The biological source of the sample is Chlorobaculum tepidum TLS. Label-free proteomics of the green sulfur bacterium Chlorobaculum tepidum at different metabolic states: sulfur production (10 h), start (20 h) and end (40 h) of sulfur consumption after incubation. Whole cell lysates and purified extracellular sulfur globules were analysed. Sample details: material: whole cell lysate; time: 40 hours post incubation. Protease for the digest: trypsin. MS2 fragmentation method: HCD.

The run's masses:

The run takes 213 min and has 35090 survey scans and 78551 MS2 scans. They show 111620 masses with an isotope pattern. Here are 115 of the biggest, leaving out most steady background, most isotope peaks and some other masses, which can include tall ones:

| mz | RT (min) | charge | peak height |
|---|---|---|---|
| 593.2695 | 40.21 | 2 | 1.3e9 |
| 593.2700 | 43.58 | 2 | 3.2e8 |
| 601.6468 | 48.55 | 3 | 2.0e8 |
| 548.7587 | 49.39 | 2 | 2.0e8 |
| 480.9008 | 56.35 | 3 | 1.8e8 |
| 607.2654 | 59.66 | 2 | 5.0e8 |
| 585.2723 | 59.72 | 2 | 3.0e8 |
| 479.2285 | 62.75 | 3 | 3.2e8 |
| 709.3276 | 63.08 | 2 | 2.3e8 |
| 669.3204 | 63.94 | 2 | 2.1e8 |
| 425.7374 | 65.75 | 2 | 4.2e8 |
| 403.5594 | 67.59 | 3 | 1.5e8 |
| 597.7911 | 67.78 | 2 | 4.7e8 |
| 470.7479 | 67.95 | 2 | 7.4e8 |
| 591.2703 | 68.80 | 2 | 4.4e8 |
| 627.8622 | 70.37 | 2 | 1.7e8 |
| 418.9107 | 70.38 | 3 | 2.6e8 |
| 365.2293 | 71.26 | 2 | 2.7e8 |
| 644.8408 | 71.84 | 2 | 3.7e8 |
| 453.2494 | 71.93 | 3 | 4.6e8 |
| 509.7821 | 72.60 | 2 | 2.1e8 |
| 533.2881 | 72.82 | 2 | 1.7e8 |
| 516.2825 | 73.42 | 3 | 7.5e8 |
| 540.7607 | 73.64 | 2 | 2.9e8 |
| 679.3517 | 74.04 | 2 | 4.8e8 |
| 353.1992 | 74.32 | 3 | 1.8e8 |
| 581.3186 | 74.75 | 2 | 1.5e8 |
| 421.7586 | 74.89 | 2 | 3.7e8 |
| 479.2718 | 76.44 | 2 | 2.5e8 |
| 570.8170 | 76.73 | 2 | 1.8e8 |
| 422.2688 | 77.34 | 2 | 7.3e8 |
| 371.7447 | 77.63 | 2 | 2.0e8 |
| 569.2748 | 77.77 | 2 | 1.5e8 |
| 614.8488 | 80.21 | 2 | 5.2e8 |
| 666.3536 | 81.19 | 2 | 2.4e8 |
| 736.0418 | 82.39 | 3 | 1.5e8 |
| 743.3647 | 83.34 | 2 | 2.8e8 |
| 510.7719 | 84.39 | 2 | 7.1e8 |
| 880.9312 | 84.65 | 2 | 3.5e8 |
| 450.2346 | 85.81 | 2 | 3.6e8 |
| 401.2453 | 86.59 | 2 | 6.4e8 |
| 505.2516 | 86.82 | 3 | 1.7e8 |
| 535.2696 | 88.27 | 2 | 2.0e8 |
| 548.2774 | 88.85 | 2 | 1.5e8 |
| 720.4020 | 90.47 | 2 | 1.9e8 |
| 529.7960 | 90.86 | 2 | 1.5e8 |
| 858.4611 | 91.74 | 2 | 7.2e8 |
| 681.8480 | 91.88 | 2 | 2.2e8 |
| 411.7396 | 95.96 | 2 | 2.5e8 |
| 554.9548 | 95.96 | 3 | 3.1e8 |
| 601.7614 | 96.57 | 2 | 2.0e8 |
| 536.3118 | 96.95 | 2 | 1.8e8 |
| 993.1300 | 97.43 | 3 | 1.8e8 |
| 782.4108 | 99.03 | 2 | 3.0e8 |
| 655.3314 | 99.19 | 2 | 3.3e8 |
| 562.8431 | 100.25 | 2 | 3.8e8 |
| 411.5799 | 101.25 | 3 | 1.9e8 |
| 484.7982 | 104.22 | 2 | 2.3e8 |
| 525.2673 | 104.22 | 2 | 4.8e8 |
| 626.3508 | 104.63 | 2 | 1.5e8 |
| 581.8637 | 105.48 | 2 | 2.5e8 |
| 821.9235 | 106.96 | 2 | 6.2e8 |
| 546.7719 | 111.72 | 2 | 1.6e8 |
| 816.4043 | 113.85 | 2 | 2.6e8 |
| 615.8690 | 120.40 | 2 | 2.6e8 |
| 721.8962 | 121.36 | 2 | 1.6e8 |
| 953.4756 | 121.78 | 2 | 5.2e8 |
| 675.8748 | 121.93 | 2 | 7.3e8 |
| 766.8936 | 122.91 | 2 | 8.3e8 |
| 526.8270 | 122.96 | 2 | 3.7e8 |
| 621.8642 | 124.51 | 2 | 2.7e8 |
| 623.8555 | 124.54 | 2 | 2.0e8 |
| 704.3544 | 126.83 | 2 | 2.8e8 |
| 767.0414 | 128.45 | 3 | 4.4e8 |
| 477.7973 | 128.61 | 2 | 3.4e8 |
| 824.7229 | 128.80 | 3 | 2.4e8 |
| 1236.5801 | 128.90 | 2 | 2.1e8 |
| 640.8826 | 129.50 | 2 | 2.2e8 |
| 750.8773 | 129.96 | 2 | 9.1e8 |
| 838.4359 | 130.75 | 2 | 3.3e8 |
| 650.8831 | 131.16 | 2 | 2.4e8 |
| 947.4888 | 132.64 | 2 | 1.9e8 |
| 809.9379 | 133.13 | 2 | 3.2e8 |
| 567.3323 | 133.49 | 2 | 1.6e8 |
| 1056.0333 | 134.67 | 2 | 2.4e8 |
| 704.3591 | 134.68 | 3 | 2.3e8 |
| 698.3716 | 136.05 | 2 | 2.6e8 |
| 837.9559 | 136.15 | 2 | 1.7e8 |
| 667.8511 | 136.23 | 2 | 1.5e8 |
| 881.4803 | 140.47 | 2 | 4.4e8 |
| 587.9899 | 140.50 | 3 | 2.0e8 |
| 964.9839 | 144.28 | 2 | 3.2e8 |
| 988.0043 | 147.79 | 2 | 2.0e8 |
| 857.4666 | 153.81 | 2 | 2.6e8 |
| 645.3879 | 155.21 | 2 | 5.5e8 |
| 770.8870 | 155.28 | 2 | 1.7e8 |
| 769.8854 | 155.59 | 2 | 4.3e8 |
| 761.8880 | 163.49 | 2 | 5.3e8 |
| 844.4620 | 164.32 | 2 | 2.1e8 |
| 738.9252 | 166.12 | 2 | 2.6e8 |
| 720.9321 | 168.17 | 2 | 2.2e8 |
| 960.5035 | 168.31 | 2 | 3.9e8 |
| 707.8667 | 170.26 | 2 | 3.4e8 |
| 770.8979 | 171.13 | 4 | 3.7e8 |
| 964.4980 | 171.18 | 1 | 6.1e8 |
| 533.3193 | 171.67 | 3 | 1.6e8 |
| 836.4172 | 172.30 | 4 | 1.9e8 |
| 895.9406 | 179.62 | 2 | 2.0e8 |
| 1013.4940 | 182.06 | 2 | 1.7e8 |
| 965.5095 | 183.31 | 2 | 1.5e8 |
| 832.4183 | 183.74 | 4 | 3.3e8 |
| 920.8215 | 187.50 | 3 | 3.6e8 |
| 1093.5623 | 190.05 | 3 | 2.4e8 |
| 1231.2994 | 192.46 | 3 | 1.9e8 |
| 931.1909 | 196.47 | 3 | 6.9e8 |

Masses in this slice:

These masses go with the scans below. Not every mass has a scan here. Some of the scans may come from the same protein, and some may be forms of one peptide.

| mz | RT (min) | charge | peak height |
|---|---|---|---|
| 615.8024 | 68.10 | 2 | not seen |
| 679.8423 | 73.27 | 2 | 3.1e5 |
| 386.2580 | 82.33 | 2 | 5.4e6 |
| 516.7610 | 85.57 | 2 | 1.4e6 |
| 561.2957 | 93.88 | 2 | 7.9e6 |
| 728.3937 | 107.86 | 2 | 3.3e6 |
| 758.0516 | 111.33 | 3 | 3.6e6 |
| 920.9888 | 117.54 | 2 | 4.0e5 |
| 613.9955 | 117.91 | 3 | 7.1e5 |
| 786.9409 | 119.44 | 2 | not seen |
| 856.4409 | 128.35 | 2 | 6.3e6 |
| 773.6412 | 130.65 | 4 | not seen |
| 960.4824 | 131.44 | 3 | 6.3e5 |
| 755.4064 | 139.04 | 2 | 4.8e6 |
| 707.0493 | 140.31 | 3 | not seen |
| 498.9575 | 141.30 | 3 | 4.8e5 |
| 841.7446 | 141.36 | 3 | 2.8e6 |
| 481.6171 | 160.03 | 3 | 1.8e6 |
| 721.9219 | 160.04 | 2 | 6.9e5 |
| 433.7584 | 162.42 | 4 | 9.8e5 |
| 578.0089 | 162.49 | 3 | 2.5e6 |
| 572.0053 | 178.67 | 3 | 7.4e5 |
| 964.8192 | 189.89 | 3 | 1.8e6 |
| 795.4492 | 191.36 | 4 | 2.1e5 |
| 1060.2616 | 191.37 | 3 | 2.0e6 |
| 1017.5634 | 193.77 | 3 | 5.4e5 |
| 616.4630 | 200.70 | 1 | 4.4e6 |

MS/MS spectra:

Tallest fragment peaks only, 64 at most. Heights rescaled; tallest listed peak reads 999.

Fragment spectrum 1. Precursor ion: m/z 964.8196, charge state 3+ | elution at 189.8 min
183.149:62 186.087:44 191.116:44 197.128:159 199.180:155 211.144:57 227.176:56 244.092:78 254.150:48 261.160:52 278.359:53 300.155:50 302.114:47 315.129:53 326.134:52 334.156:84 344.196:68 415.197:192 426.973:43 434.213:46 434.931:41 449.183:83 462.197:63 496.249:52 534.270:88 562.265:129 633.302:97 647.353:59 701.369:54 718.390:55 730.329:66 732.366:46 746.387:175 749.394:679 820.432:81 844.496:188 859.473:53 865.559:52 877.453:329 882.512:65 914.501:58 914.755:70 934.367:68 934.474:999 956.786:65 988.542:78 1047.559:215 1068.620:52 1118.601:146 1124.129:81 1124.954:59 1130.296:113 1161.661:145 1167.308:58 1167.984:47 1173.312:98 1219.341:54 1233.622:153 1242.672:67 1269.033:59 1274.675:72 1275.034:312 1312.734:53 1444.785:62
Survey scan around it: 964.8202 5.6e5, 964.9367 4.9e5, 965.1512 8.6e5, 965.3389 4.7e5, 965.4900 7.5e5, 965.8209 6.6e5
Fragment ions:
ion	m/z
y4	496.249
y7 +PGV	749.394
y8 +A	820.432
y9 +G	877.453
y10 +G	934.474
y11 +L	1047.559
y12 +A	1118.601
y13 +D	1233.622
b3 +LDW	415.197
b4 +F	562.265
b6 +IA	746.387
b7 +L	859.473
y7-NH3	732.366
a4	534.270
a6	718.390
GGA internal	186.087
PGV internal	254.150
FI internal	261.160
LAD internal	300.155
DW internal	302.114
WF internal	334.156
DWF internal	449.183
Suggested sequence: LDWFIALADDTGLEVDALGGAPGVYSAR (confidence 90%)

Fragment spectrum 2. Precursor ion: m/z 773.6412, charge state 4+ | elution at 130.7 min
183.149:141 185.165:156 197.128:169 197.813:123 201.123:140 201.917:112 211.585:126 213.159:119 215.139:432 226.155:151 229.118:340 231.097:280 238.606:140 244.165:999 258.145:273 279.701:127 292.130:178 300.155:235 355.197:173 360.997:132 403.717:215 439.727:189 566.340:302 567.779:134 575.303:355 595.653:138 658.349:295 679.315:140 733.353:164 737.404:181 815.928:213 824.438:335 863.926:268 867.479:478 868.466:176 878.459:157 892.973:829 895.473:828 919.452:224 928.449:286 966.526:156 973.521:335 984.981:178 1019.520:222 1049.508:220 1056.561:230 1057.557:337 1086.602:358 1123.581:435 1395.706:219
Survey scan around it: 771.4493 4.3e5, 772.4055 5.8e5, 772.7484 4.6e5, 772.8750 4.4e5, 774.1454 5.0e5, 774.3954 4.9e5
Fragment ions:
ion	m/z
y2 +PK	244.165
y5 +TTE	575.303
y9	973.521
y10 +I	1086.602
y13 +DGH	1395.706
y16++ +ETT	863.926
y17++ +E	928.449
y18++ +I	984.981
y19++ +E	1049.508
b6	566.340
b8 +NG	737.404
b9 +S	824.438
b10 +A	895.473
b12 +VE	1123.581
y2-H2O	226.155
y3-H2O	355.197
y4-NH3++	229.118
b9-H2O++	403.717
b10-NH3++	439.727
a10	867.479
IT-H2O internal	197.128
IT internal	215.139
ET internal	231.097
SAV internal	258.145
AVE internal	300.155
Suggested sequence: GRLPAANGSAVEIEETTDGHIDGLITTEPK (confidence 90%)

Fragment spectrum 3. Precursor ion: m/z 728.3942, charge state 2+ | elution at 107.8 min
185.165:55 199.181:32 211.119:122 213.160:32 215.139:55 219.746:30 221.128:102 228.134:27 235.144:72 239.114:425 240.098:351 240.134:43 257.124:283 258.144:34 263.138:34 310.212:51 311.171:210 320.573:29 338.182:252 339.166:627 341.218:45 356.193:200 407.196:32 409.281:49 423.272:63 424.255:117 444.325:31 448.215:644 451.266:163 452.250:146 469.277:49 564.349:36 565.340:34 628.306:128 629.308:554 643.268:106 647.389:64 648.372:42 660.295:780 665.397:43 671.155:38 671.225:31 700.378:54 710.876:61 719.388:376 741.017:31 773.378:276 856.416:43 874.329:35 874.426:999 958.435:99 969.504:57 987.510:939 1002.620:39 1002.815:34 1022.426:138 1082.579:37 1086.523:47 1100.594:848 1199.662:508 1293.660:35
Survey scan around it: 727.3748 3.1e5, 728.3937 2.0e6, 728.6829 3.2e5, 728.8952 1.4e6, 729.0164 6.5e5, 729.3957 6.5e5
Fragment ions:
ion	m/z
y4	448.215
y6 +PD	660.295
y7 +L	773.378
y8 +T	874.426
y9 +I	987.510
y10 +I	1100.594
y11 +V	1199.662
b2 +QQ	257.124
b3 +V	356.193
b4 +I	469.277
y6-NH3	643.268
y8-H2O	856.416
y9-H2O	969.504
y10-H2O	1082.579
b2-H2O	239.114
b2-NH3	240.098
b3-H2O	338.182
b3-NH3	339.166
b4-H2O	451.266
b4-NH3	452.250
b5-H2O	564.349
b6-H2O	665.397
precursor-H2O++	719.388
VI-CO internal	185.165
VI internal	213.160
IT internal	215.139
QV internal	228.134
QVI internal	341.218
Suggested sequence: QQVIITLPDGSER (confidence 99%)

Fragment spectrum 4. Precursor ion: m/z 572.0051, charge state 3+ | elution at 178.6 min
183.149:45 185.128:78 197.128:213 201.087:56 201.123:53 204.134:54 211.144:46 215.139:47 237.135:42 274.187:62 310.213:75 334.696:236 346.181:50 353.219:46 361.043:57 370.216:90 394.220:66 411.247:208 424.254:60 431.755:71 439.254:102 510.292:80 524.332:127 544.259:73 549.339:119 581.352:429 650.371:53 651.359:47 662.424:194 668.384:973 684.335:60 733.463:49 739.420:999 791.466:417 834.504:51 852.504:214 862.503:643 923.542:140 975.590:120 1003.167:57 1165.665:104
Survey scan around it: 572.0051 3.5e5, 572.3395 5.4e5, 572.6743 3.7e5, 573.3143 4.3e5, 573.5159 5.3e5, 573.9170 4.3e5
Fragment ions:
ion	m/z
y2 +VR	274.187
y3 +H	411.247
y4 +I	524.332
y5 +G	581.352
y6 +S	668.384
y6++	334.696
y7 +A	739.420
y7++	370.216
y8 +L	852.504
y9 +A	923.542
y11 +LE	1165.665
b3 +[-18.0106]-ELK	353.219
b5 +PV	549.339
b6 +L	662.424
b7 +E	791.466
b8 +A	862.503
b8++	431.755
b9 +L	975.590
y3-NH3	394.220
y6-H2O	650.371
y6-NH3	651.359
a2	197.128
a8	834.504
AL internal	185.128
EA internal	201.087
HV internal	237.135
PVL internal	310.213
PVLE internal	439.254
PVLEA internal	510.292
Suggested sequence: [-18.0106]-ELKPVLEALASGIHVR (confidence 70%) or another sequence or form (confidence 30%)

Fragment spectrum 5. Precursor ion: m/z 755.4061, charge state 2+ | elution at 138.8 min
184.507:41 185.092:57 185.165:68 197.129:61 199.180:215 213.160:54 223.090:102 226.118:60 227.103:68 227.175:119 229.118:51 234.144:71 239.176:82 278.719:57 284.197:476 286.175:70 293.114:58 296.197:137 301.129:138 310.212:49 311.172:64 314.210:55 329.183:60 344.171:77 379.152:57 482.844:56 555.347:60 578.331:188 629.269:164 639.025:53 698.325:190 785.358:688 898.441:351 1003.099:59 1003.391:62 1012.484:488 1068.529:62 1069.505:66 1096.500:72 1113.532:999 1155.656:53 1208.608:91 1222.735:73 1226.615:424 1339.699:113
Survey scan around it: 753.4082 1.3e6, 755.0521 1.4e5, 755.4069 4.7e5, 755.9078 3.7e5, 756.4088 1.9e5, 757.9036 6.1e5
Fragment ions:
ion	m/z
y5	698.325
y6 +S	785.358
y7 +I	898.441
y8 +N	1012.484
y9 +T	1113.532
y10 +L	1226.615
y11 +L	1339.699
b3 +AVL	284.197
y2-NH3	344.171
y9-NH3	1096.500
y10-H2O	1208.608
VL-CO internal	185.165
LL-CO internal	199.180
VL internal	213.160
LL internal	227.175
LTN-H2O internal	311.172
LTN internal	329.183
Suggested sequence: AVLLTNISSSYWR (confidence 99%)

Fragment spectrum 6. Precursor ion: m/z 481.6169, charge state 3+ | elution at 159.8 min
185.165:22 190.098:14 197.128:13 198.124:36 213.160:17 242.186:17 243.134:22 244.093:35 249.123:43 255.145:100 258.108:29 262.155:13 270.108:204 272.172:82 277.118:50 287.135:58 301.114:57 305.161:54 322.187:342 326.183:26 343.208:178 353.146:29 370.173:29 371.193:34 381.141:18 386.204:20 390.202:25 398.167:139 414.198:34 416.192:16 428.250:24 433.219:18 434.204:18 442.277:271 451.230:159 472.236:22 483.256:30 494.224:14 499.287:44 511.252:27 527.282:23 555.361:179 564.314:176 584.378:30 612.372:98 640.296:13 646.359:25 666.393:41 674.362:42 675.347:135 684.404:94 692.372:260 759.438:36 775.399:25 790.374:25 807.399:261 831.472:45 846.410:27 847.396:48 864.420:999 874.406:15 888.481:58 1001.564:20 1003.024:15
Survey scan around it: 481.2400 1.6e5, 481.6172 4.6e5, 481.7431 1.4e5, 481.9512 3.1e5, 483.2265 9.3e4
Fragment ions:
ion	m/z
y2 +PR	272.172
y3 +A	343.208
y4 +V	442.277
y5 +L	555.361
y6 +E	684.404
y7 +F	831.472
b2 +LK	242.186
b4 +AD	428.250
b5 +A	499.287
b6 +I	612.372
b7 +F	759.438
b8 +E	888.481
b9 +L	1001.564
y2-NH3	255.145
y3-NH3	326.183
y6-H2O	666.393
a6	584.378
ADA internal	258.108
ADAI internal	371.193
KADA internal	386.204
IFE internal	390.202
Suggested sequence: LKADAIFELVAPR (confidence 99%)

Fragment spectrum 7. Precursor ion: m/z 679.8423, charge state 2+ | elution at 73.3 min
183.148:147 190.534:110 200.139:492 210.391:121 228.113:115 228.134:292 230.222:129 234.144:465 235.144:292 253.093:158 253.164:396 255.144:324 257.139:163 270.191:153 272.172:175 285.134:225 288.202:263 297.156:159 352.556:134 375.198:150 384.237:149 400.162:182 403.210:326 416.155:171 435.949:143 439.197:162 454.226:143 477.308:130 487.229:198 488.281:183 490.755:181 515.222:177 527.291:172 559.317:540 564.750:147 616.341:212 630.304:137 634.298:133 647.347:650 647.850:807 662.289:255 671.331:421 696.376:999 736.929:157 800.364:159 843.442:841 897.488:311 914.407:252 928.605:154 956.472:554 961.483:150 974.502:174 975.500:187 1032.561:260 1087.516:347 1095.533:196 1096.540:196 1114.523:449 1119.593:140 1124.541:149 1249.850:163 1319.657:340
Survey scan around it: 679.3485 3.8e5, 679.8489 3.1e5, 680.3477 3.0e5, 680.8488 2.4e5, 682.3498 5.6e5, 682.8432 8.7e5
Fragment ions:
ion	m/z
y2 +PR	272.172
y3 +M	403.210
b2 +NL	228.134
b8	956.472
b9 +M	1087.516
y2-NH3	255.144
y4-NH3	515.222
y6-NH3	800.364
y7-NH3	914.407
y9-NH3	1114.523
b3-H2O	297.156
a2	200.139
precursor-NH3++	671.331
INR internal	384.237
Suggested sequence: NLSINREEMPR (confidence 85%) or another sequence or form (confidence 15%)

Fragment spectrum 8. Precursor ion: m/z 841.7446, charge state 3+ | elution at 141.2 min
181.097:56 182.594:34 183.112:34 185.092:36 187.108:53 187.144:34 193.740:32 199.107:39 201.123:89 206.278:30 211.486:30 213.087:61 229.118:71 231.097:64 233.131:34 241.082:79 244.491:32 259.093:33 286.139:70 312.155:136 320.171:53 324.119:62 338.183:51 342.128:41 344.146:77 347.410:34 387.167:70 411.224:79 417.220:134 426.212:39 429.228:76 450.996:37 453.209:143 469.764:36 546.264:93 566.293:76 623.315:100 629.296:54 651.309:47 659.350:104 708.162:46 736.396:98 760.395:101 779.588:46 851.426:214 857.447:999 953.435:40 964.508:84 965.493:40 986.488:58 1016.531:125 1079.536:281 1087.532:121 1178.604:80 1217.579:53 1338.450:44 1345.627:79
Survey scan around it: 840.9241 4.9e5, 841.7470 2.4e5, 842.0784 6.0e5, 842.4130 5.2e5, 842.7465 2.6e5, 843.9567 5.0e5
Fragment ions:
ion	m/z
y4	417.220
y5 +E	546.264
y6 +L	659.350
y7 +T	760.395
y8 +P	857.447
y8++	429.228
y9 +E	986.488
y10 +T	1087.532
y12 +EE	1345.627
b2 +SL	201.123
b3 +H	338.183
b4 +D	453.209
b5 +L	566.293
b6 +G	623.315
b7 +L	736.396
b8 +D	851.426
b8++	426.212
b9 +I	964.508
b10 +D	1079.536
b11 +V	1178.604
b2-H2O	183.112
b3-H2O	320.171
PT-H2O internal	181.097
PT internal	199.107
ET-H2O internal	213.087
DL internal	229.118
ET internal	231.097
EE-H2O internal	241.082
EE internal	259.093
DLG internal	286.139
DID internal	344.146
Suggested sequence: SLHDLGLDIDVEETEPTLEGNAR (confidence 99%)

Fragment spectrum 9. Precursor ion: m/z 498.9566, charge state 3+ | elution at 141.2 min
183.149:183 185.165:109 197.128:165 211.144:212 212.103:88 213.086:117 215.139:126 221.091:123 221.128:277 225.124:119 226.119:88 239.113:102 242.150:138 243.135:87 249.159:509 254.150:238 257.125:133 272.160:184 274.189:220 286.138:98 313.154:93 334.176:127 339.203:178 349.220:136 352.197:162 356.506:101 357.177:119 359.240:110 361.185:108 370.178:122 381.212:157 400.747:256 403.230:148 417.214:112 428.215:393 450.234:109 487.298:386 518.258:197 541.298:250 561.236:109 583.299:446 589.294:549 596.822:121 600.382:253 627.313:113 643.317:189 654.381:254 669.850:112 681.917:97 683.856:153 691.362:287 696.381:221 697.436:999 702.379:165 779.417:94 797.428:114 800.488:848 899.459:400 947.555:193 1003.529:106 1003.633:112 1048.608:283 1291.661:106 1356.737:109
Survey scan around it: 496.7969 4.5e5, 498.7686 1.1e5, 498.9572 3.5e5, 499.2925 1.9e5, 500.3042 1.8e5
Fragment ions:
ion	m/z
y3 +IAR	359.240
y4 +Q	487.298
y5 +L	600.382
y6 +P	697.436
y6++	349.220
b5	583.299
b6 +I	696.381
b7 +T	797.428
b7-H2O	779.417
PLQ internal	339.203
Suggested sequence: LAHFNITPLQIAR at M+1 (confidence 85%) or another sequence or form (confidence 15%)

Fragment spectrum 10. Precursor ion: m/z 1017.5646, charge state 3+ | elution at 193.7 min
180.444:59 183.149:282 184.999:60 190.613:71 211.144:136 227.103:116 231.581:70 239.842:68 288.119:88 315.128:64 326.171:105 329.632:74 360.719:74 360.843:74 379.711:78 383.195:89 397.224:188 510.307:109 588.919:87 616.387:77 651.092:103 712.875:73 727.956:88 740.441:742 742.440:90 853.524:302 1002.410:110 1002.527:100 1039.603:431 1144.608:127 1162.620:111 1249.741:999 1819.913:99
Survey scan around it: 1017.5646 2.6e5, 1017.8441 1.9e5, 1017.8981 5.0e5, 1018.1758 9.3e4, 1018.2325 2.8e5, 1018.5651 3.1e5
Fragment ions:
ion	m/z
y7	740.441
y8 +L	853.524
y9 +W	1039.603
y11 +PI	1249.741
b11	1162.620
b11-H2O	1144.608
LP-CO internal	183.149
LP internal	211.144
PE internal	227.103
PEV internal	326.171
PEVG internal	383.195
PIW internal	397.224
LPIW internal	510.307
Suggested sequence: LGAELGLFM[+15.9949]LTPEVGSGLPIWLPNGAIIR (confidence 60%) or another sequence or form (confidence 40%)

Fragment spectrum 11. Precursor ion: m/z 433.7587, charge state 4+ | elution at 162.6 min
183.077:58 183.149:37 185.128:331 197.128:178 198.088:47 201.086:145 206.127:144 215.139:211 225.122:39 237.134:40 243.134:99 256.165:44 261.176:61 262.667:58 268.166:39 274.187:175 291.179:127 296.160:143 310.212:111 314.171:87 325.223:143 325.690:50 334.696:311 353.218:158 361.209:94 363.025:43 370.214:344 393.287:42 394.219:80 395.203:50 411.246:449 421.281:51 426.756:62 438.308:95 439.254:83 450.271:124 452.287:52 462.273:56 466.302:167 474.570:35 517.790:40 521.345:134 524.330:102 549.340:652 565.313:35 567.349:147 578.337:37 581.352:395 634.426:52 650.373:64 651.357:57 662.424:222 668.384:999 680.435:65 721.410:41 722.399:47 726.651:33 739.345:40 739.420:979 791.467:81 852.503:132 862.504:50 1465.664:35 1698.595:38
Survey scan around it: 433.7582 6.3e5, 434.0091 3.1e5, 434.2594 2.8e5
Fragment ions:
ion	m/z
y2 +VR	274.187
y3 +H	411.246
y3++	206.127
y4 +I	524.330
y4++	262.667
y5 +G	581.352
y5++	291.179
y6 +S	668.384
y6++	334.696
y7 +A	739.420
y7++	370.214
y8 +L	852.503
y8++	426.756
y9++ +A	462.273
b2 +EL	243.134
b5 +KPV	567.349
b6 +L	680.435
y3-NH3	394.219
y6-H2O	650.373
y6-NH3	651.357
y6-H2O++	325.690
y7-H2O	721.410
y7-NH3	722.399
y7-H2O++	361.209
y10-H2O++	517.790
b2-H2O	225.122
b3-H2O	353.218
b4-H2O	450.271
b5-H2O	549.340
b6-H2O	662.424
b7-H2O	791.467
b8-H2O	862.504
a2	215.139
EA-H2O internal	183.077
AL internal	185.128
PV internal	197.128
EA internal	201.086
HV internal	237.134
ALA internal	256.165
LEA-H2O internal	296.160
PVL internal	310.212
LEA internal	314.171
KPV internal	325.223
SGIH internal	395.203
LKPV internal	438.308
PVLE internal	439.254
Suggested sequence: ELKPVLEALASGIHVR (confidence 99%)

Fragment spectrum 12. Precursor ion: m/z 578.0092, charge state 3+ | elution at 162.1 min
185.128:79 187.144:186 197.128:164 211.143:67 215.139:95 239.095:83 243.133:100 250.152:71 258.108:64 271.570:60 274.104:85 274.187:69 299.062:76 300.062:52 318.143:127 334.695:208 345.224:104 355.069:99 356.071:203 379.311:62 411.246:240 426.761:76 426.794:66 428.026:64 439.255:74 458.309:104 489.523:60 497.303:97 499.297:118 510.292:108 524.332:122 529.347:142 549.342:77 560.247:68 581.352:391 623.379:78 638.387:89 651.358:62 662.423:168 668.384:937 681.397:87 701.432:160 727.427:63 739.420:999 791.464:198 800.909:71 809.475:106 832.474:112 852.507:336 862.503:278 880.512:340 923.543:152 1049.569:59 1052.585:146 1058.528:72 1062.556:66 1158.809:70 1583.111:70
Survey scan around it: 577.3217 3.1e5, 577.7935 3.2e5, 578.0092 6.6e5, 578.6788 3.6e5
Same neutral mass as scan 11, at another charge. Shared peaks include scan 11's y3, y4, y5, y6, y6++, y7, y8 and y8++.
Fragment ions:
ion	m/z
y2 +VR	274.187
y3 +H	411.246
y4 +I	524.332
y5 +G	581.352
y6 +S	668.384
y6++	334.695
y7 +A	739.420
y8 +L	852.507
y8++	426.761
y9 +A	923.543
y10 +E	1052.585
y13++ +PVL	681.397
b2 +EL	243.133
b7	809.475
b8 +A	880.512
b9++ +L	497.303
y6-NH3	651.358
b5-H2O	549.342
b6-H2O	662.423
b7-H2O	791.464
b8-H2O	862.503
a2	215.139
AL internal	185.128
PV internal	197.128
PVLE internal	439.255
PVLEA internal	510.292
PVLEAL internal	623.379
Suggested sequence: ELKPVLEALASGIHVR (confidence 99%)

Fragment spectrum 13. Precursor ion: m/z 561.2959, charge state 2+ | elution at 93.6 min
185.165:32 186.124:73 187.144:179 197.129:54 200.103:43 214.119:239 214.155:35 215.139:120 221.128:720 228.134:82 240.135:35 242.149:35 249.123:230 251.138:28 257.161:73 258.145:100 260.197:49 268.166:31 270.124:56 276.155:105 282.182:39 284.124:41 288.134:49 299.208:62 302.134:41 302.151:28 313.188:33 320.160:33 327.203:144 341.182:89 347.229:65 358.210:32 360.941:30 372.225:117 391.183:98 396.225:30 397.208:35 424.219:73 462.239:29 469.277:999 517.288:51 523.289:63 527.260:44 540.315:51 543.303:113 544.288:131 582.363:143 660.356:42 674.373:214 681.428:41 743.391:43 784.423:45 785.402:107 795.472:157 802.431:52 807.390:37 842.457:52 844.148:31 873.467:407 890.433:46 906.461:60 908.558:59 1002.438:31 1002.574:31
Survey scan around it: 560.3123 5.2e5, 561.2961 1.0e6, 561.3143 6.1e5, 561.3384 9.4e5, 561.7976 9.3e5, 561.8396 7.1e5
Fragment ions:
ion	m/z
y2 +EK	276.155
y3 +D	391.183
y6 +LGI	674.373
y7 +Q	802.431
y8 +A	873.467
b2 +TF	249.123
b3 +A	320.160
y2-H2O	258.145
y7-H2O	784.423
y7-NH3	785.402
b3-H2O	302.151
a2	221.128
AQL internal	313.188
Suggested sequence: TFAQLGIDEK (confidence 99%)
Apparently also in the isolation window: GGVINVIPPQK, charge 2, m/z 561.34; its peaks: b3 214.119, b4 327.203, y3 372.225, y4 469.277, b6 540.315, y5 582.363, y6 681.428, y7 795.472, y8 908.558

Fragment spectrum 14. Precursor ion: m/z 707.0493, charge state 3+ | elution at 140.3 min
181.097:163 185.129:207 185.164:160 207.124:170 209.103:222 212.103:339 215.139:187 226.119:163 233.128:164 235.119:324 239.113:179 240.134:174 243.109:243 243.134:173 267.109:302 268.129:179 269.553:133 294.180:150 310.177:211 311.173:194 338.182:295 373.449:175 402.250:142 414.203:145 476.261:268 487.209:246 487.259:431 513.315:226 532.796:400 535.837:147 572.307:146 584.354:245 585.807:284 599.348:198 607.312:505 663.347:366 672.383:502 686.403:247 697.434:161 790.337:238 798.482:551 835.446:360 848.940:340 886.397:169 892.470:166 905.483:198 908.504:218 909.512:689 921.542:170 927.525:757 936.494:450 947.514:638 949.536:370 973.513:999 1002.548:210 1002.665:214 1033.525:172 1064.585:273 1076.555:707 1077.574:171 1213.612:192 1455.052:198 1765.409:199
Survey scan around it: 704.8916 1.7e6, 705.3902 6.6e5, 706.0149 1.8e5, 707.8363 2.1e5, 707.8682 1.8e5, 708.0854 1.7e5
Fragment ions:
ion	m/z
y2 +YK	310.177
y8	949.536
b4	476.261
b6 +PV	672.383
b7 +Y	835.446
b8 +T	936.494
b10++ +PH	585.807
b15++	848.940
b16++ +L	905.483
y17-NH3++	973.513
a8	908.504
Suggested sequence: RGYVPVYTPHIGNIELYK (confidence 90%)

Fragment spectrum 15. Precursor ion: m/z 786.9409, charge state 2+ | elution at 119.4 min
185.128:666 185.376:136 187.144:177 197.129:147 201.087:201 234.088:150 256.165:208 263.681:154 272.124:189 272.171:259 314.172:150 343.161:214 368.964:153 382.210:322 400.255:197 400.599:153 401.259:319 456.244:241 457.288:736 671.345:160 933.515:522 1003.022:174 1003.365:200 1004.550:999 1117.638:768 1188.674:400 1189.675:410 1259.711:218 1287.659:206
Fragment ions:
ion	m/z
y2 +PR	272.171
y4 +GK	457.288
y8	933.515
y9 +A	1004.550
y10 +L	1117.638
y11 +A	1188.674
y12 +A	1259.711
b2 +LA	185.128
b3 +E	314.172
b5 +AA	456.244
AE internal	201.087
AAL internal	256.165
AEA internal	272.124
AEAA internal	343.161
y11 iso1	1189.675
Suggested sequence: LAEAALAFTIDGKPR (confidence 99%)

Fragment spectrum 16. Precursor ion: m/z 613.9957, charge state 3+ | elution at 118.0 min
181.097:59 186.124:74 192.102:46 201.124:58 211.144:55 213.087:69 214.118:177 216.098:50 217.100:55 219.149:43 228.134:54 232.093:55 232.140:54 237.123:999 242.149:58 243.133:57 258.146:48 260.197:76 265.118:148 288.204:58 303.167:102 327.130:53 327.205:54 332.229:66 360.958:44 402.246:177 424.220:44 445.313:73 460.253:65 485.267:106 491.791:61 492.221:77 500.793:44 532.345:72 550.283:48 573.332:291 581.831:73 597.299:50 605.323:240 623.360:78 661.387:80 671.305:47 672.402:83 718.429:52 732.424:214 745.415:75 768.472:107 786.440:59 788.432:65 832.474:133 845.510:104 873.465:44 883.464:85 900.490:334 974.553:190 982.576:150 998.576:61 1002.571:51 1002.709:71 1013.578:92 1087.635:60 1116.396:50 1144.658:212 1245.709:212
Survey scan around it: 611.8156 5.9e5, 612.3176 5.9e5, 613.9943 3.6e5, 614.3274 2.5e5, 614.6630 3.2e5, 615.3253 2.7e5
Fragment ions:
ion	m/z
y3 +GKK	332.229
y4 +I	445.313
y5 +S	532.345
y6 +E	661.387
y7 +A	732.424
y8 +I	845.510
y9 +E	974.553
y10 +L	1087.635
y11 +G	1144.658
y12 +T	1245.709
y12++	623.360
y16++	788.432
b2 +TY	265.118
a2	237.123
SSG internal	232.093
GVT internal	258.146
Suggested sequence: TYSSGVTGLEIAESIGKK (confidence 99%)

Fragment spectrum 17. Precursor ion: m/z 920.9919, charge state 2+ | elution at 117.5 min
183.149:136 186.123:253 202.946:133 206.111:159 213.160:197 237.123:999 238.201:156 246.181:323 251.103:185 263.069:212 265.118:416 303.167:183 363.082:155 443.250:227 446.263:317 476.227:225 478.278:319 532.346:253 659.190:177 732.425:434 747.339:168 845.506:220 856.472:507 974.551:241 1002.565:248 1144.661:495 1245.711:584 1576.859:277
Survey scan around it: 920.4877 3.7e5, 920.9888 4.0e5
Fragment ions:
ion	m/z
y5	532.346
y7 +AE	732.425
y8 +I	845.506
y9 +E	974.551
y11 +GL	1144.661
y12 +T	1245.711
b2 +TY	265.118
a2	237.123
GK internal	186.123
YS internal	251.103
Suggested sequence: TYSSGVTGLEIAESIGKK at M+1 (confidence 90%)

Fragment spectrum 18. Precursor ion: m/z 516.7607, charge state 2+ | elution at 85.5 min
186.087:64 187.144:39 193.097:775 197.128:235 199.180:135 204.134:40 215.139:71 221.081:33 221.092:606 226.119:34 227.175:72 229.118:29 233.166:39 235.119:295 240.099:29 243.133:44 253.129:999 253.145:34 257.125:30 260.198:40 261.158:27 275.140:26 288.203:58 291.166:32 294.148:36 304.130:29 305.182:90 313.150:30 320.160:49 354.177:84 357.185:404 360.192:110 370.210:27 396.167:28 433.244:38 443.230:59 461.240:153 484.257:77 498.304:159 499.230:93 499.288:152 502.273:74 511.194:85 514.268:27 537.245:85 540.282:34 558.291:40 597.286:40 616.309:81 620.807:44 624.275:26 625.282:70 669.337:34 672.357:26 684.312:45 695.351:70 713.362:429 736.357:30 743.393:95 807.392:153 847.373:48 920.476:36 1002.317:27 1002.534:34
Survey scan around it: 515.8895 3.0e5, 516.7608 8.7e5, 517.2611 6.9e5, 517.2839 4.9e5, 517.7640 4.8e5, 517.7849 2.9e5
Fragment ions:
ion	m/z
y2 +PH	253.129
y3 +T	354.177
y5 +VY	616.309
y6 +P	713.362
y6++	357.185
b2 +GY	221.092
b3 +V	320.160
y2-H2O	235.119
y4-H2O	499.230
y6-H2O	695.351
a2	193.097
VP internal	197.128
YVP internal	360.192
PVYT internal	461.240
PVYTP internal	558.291
Suggested sequence: GYVPVYTPH (confidence 98%)

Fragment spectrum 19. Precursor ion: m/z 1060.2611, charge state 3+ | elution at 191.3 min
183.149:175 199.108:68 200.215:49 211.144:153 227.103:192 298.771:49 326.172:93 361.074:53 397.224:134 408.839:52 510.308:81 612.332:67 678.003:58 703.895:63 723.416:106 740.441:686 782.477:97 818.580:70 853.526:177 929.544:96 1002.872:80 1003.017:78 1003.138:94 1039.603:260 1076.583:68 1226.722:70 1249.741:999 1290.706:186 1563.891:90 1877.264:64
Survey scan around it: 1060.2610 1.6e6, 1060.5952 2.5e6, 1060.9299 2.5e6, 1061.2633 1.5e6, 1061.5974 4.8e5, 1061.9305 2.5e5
Fragment ions:
ion	m/z
y7	740.441
y8 +L	853.526
y9 +W	1039.603
y11 +PI	1249.741
y15	1563.891
b8	782.477
b9 +F	929.544
b10 +M[+15.9949]	1076.583
b12 +LT	1290.706
y7-NH3	723.416
LP-CO internal	183.149
TP internal	199.108
LP internal	211.144
PE internal	227.103
PEV internal	326.172
PIW internal	397.224
LPIW internal	510.308
Suggested sequence: KLGAELGLFM[+15.9949]LTPEVGSGLPIWLPNGAIIR (confidence 90%)

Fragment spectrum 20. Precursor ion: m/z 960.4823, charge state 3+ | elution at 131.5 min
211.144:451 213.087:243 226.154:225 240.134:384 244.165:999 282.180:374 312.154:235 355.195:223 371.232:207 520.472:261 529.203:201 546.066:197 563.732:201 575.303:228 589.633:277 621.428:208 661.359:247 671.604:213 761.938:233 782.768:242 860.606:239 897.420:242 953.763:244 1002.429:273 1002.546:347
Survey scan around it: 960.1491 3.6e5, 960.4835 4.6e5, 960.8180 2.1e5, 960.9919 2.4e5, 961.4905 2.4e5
Fragment ions:
ion	m/z
y2 +PK	244.165
y5 +TTE	575.303
b2 +LP	211.144
b3 +A	282.180
y2-H2O	226.154
y3-H2O	355.195
PAA internal	240.134
Suggested sequence: LPAANGSAVEIEETTDGHIDGLITTEPK at M+1 (confidence 55%) or LPAAN[+0.9840]GSAVEIEETTDGHIDGLITTEPK (confidence 5%) or another sequence or form (confidence 40%)

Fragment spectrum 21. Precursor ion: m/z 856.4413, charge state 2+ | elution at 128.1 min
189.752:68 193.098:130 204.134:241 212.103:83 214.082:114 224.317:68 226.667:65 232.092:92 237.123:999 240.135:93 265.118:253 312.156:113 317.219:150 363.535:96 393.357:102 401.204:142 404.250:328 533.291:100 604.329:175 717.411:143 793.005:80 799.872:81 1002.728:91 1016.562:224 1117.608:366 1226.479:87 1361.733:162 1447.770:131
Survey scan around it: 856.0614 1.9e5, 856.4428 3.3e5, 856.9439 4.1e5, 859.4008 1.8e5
Relative to scan 16, the neutral mass is about 128.10 Da lighter. Shared peaks include scan 16's b2. Shifted by that mass: scan 16's y3 to 204.134 (y2 here), y4 to 317.219 (y3 here), y5 to 404.250 (y4 here), y6 to 533.291 (y5 here), y7 to 604.329 (y6 here).
Fragment ions:
ion	m/z
y2 +GK	204.134
y3 +I	317.219
y4 +S	404.250
y5 +E	533.291
y6 +A	604.329
y7 +I	717.411
y10 +GLE	1016.562
y11 +T	1117.608
y15	1447.770
b2 +TY	265.118
a2	237.123
SSG-H2O internal	214.082
SSG internal	232.092
TGLE internal	401.204
Suggested sequence: TYSSGVTGLEIAESIGK (confidence 99%)

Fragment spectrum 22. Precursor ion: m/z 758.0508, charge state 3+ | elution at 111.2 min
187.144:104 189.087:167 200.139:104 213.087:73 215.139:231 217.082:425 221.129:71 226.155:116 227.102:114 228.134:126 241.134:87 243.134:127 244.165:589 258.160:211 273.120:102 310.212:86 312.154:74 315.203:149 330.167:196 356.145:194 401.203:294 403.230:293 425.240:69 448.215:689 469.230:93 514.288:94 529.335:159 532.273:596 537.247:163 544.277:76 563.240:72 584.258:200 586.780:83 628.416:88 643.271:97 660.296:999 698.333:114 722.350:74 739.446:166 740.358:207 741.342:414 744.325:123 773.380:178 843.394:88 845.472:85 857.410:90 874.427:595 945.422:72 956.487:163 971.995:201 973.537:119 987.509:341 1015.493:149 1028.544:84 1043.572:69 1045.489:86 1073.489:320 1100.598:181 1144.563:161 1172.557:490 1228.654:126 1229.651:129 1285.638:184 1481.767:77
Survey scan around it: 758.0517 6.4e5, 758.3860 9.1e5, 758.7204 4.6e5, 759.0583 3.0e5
Against scan 3, this peptide measures about 816.36 Da heavier. Recurring here: scan 3's y4, y6, y7, y8, y9 and y10. Shifted by that mass: scan 3's b2 to 1073.489 (b9 here), b3 to 1172.557 (b10 here), b4 to 1285.638 (b11 here).
Fragment ions:
ion	m/z
y4	448.215
y5 +D	563.240
y6 +P	660.296
y7 +L	773.380
y8 +T	874.427
y9 +I	987.509
y10 +I	1100.598
y17++	971.995
y18++ +I	1028.544
b2 +SE	217.082
b3 +I	330.167
b8	945.422
b9 +Q	1073.489
b9++	537.247
b10 +V	1172.557
b10++	586.780
b11 +I	1285.638
y5-H2O++	273.120
y6-NH3	643.271
b3-H2O	312.154
b13-H2O	1481.767
a2	189.087
a9	1045.489
a10	1144.563
IT-CO internal	187.144
QV-CO internal	200.139
PD internal	213.087
IT internal	215.139
QV internal	228.134
EI internal	243.134
Suggested sequence: SEITDDRQQVIITLPDGSER (confidence 99%)

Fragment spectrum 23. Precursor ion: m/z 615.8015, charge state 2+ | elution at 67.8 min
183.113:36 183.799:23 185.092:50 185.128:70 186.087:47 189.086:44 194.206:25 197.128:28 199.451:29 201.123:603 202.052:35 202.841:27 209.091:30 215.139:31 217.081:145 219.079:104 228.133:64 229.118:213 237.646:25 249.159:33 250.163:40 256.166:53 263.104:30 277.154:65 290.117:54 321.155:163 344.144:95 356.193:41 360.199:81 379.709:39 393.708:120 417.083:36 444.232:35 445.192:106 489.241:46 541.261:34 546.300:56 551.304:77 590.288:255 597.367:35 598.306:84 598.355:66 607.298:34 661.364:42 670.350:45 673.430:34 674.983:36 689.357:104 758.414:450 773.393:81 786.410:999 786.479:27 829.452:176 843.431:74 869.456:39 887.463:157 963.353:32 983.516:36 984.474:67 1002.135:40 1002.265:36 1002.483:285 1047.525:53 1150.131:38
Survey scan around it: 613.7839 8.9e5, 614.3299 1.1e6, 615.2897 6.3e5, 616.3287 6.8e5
Fragment ions:
ion	m/z
y3 +NAR	360.199
y4 +E	489.241
y5 +T	590.288
y6 +V	689.357
y7 +P	786.410
y7++	393.708
y8 +T	887.463
y8++	444.232
y9 +D	1002.483
b2 +DL	229.118
b3 +D	344.144
b4 +T	445.192
y9-H2O	984.474
a2	201.123
NA internal	186.087
DT-CO internal	189.086
PV internal	197.128
DT internal	217.081
PVTEN internal	541.261
Suggested sequence: DLDTPVTENAR (confidence 99%)
Apparently also in the isolation window: IAAM[+15.9949]APGSSAAIR, charge 2, m/z 616.33; its peaks: b2 185.128, b3 256.166, y7 661.364, y8 758.414, y9 829.452, y11 1047.525

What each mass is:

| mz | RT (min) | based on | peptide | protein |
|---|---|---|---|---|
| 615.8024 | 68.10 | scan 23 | DLDTPVTENAR | thrS |
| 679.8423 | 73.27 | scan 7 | NLSINREEMPR | thrS |
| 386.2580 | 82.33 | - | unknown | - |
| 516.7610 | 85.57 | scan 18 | GYVPVYTPH | thrS |
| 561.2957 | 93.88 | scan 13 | TFAQLGIDEK | CT0330 |
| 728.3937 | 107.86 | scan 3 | QQVIITLPDGSER | thrS |
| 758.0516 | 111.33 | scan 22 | SEITDDRQQVIITLPDGSER | thrS |
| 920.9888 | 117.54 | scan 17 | TYSSGVTGLEIAESIGKK at M+1 | thrS |
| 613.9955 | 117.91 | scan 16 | TYSSGVTGLEIAESIGKK | thrS |
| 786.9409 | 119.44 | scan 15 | LAEAALAFTIDGKPR | thrS |
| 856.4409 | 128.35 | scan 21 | TYSSGVTGLEIAESIGK | thrS |
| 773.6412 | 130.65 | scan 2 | GRLPAANGSAVEIEETTDGHIDGLITTEPK | CT0330 |
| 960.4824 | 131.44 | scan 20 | LPAANGSAVEIEETTDGHIDGLITTEPK at M+1 (uncertain) | CT0330, if the peptide is right |
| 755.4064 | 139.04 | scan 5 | AVLLTNISSSYWR | thrS |
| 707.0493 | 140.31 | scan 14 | RGYVPVYTPHIGNIELYK | thrS |
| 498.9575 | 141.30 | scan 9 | LAHFNITPLQIAR at M+1 | AcrB/AcrD/AcrF family protein (Q8KAV4) |
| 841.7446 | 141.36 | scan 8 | SLHDLGLDIDVEETEPTLEGNAR | CT0330 |
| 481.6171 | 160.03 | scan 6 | LKADAIFELVAPR | CT0330 |
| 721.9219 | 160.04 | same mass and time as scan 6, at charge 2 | LKADAIFELVAPR | CT0330 |
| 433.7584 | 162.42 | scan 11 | ELKPVLEALASGIHVR | CT0330 |
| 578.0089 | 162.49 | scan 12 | ELKPVLEALASGIHVR | CT0330 |
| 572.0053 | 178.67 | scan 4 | [-18.0106]-ELKPVLEALASGIHVR (uncertain) | CT0330, if the peptide is right |
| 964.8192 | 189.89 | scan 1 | LDWFIALADDTGLEVDALGGAPGVYSAR | CT0330 |
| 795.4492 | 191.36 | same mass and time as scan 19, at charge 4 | KLGAELGLFM[+15.9949]LTPEVGSGLPIWLPNGAIIR | thrS |
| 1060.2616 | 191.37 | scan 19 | KLGAELGLFM[+15.9949]LTPEVGSGLPIWLPNGAIIR | thrS |
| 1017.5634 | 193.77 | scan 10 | LGAELGLFM[+15.9949]LTPEVGSGLPIWLPNGAIIR (uncertain) | thrS, if the peptide is right |
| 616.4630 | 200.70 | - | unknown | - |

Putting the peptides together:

- Scans 1, 2, 6, 8, 11, 12 and 13: 6 peptides of dITP/XTP pyrophosphatase (CT0330, Q8KFJ6). These scans cover residues 22-101, 142-171 and 190-199 of its 226 residues. Scans 4 and 20 may belong here too.
- Scans 3, 5, 7, 14, 15, 16, 17, 18, 19, 21, 22 and 23: 11 peptides of Threonine--tRNA ligase (thrS, Q8KAN0). These scans cover residues 2-65, 140-150, 205-217, 256-285 and 299-316 of its 657 residues. Scan 10 may belong here too.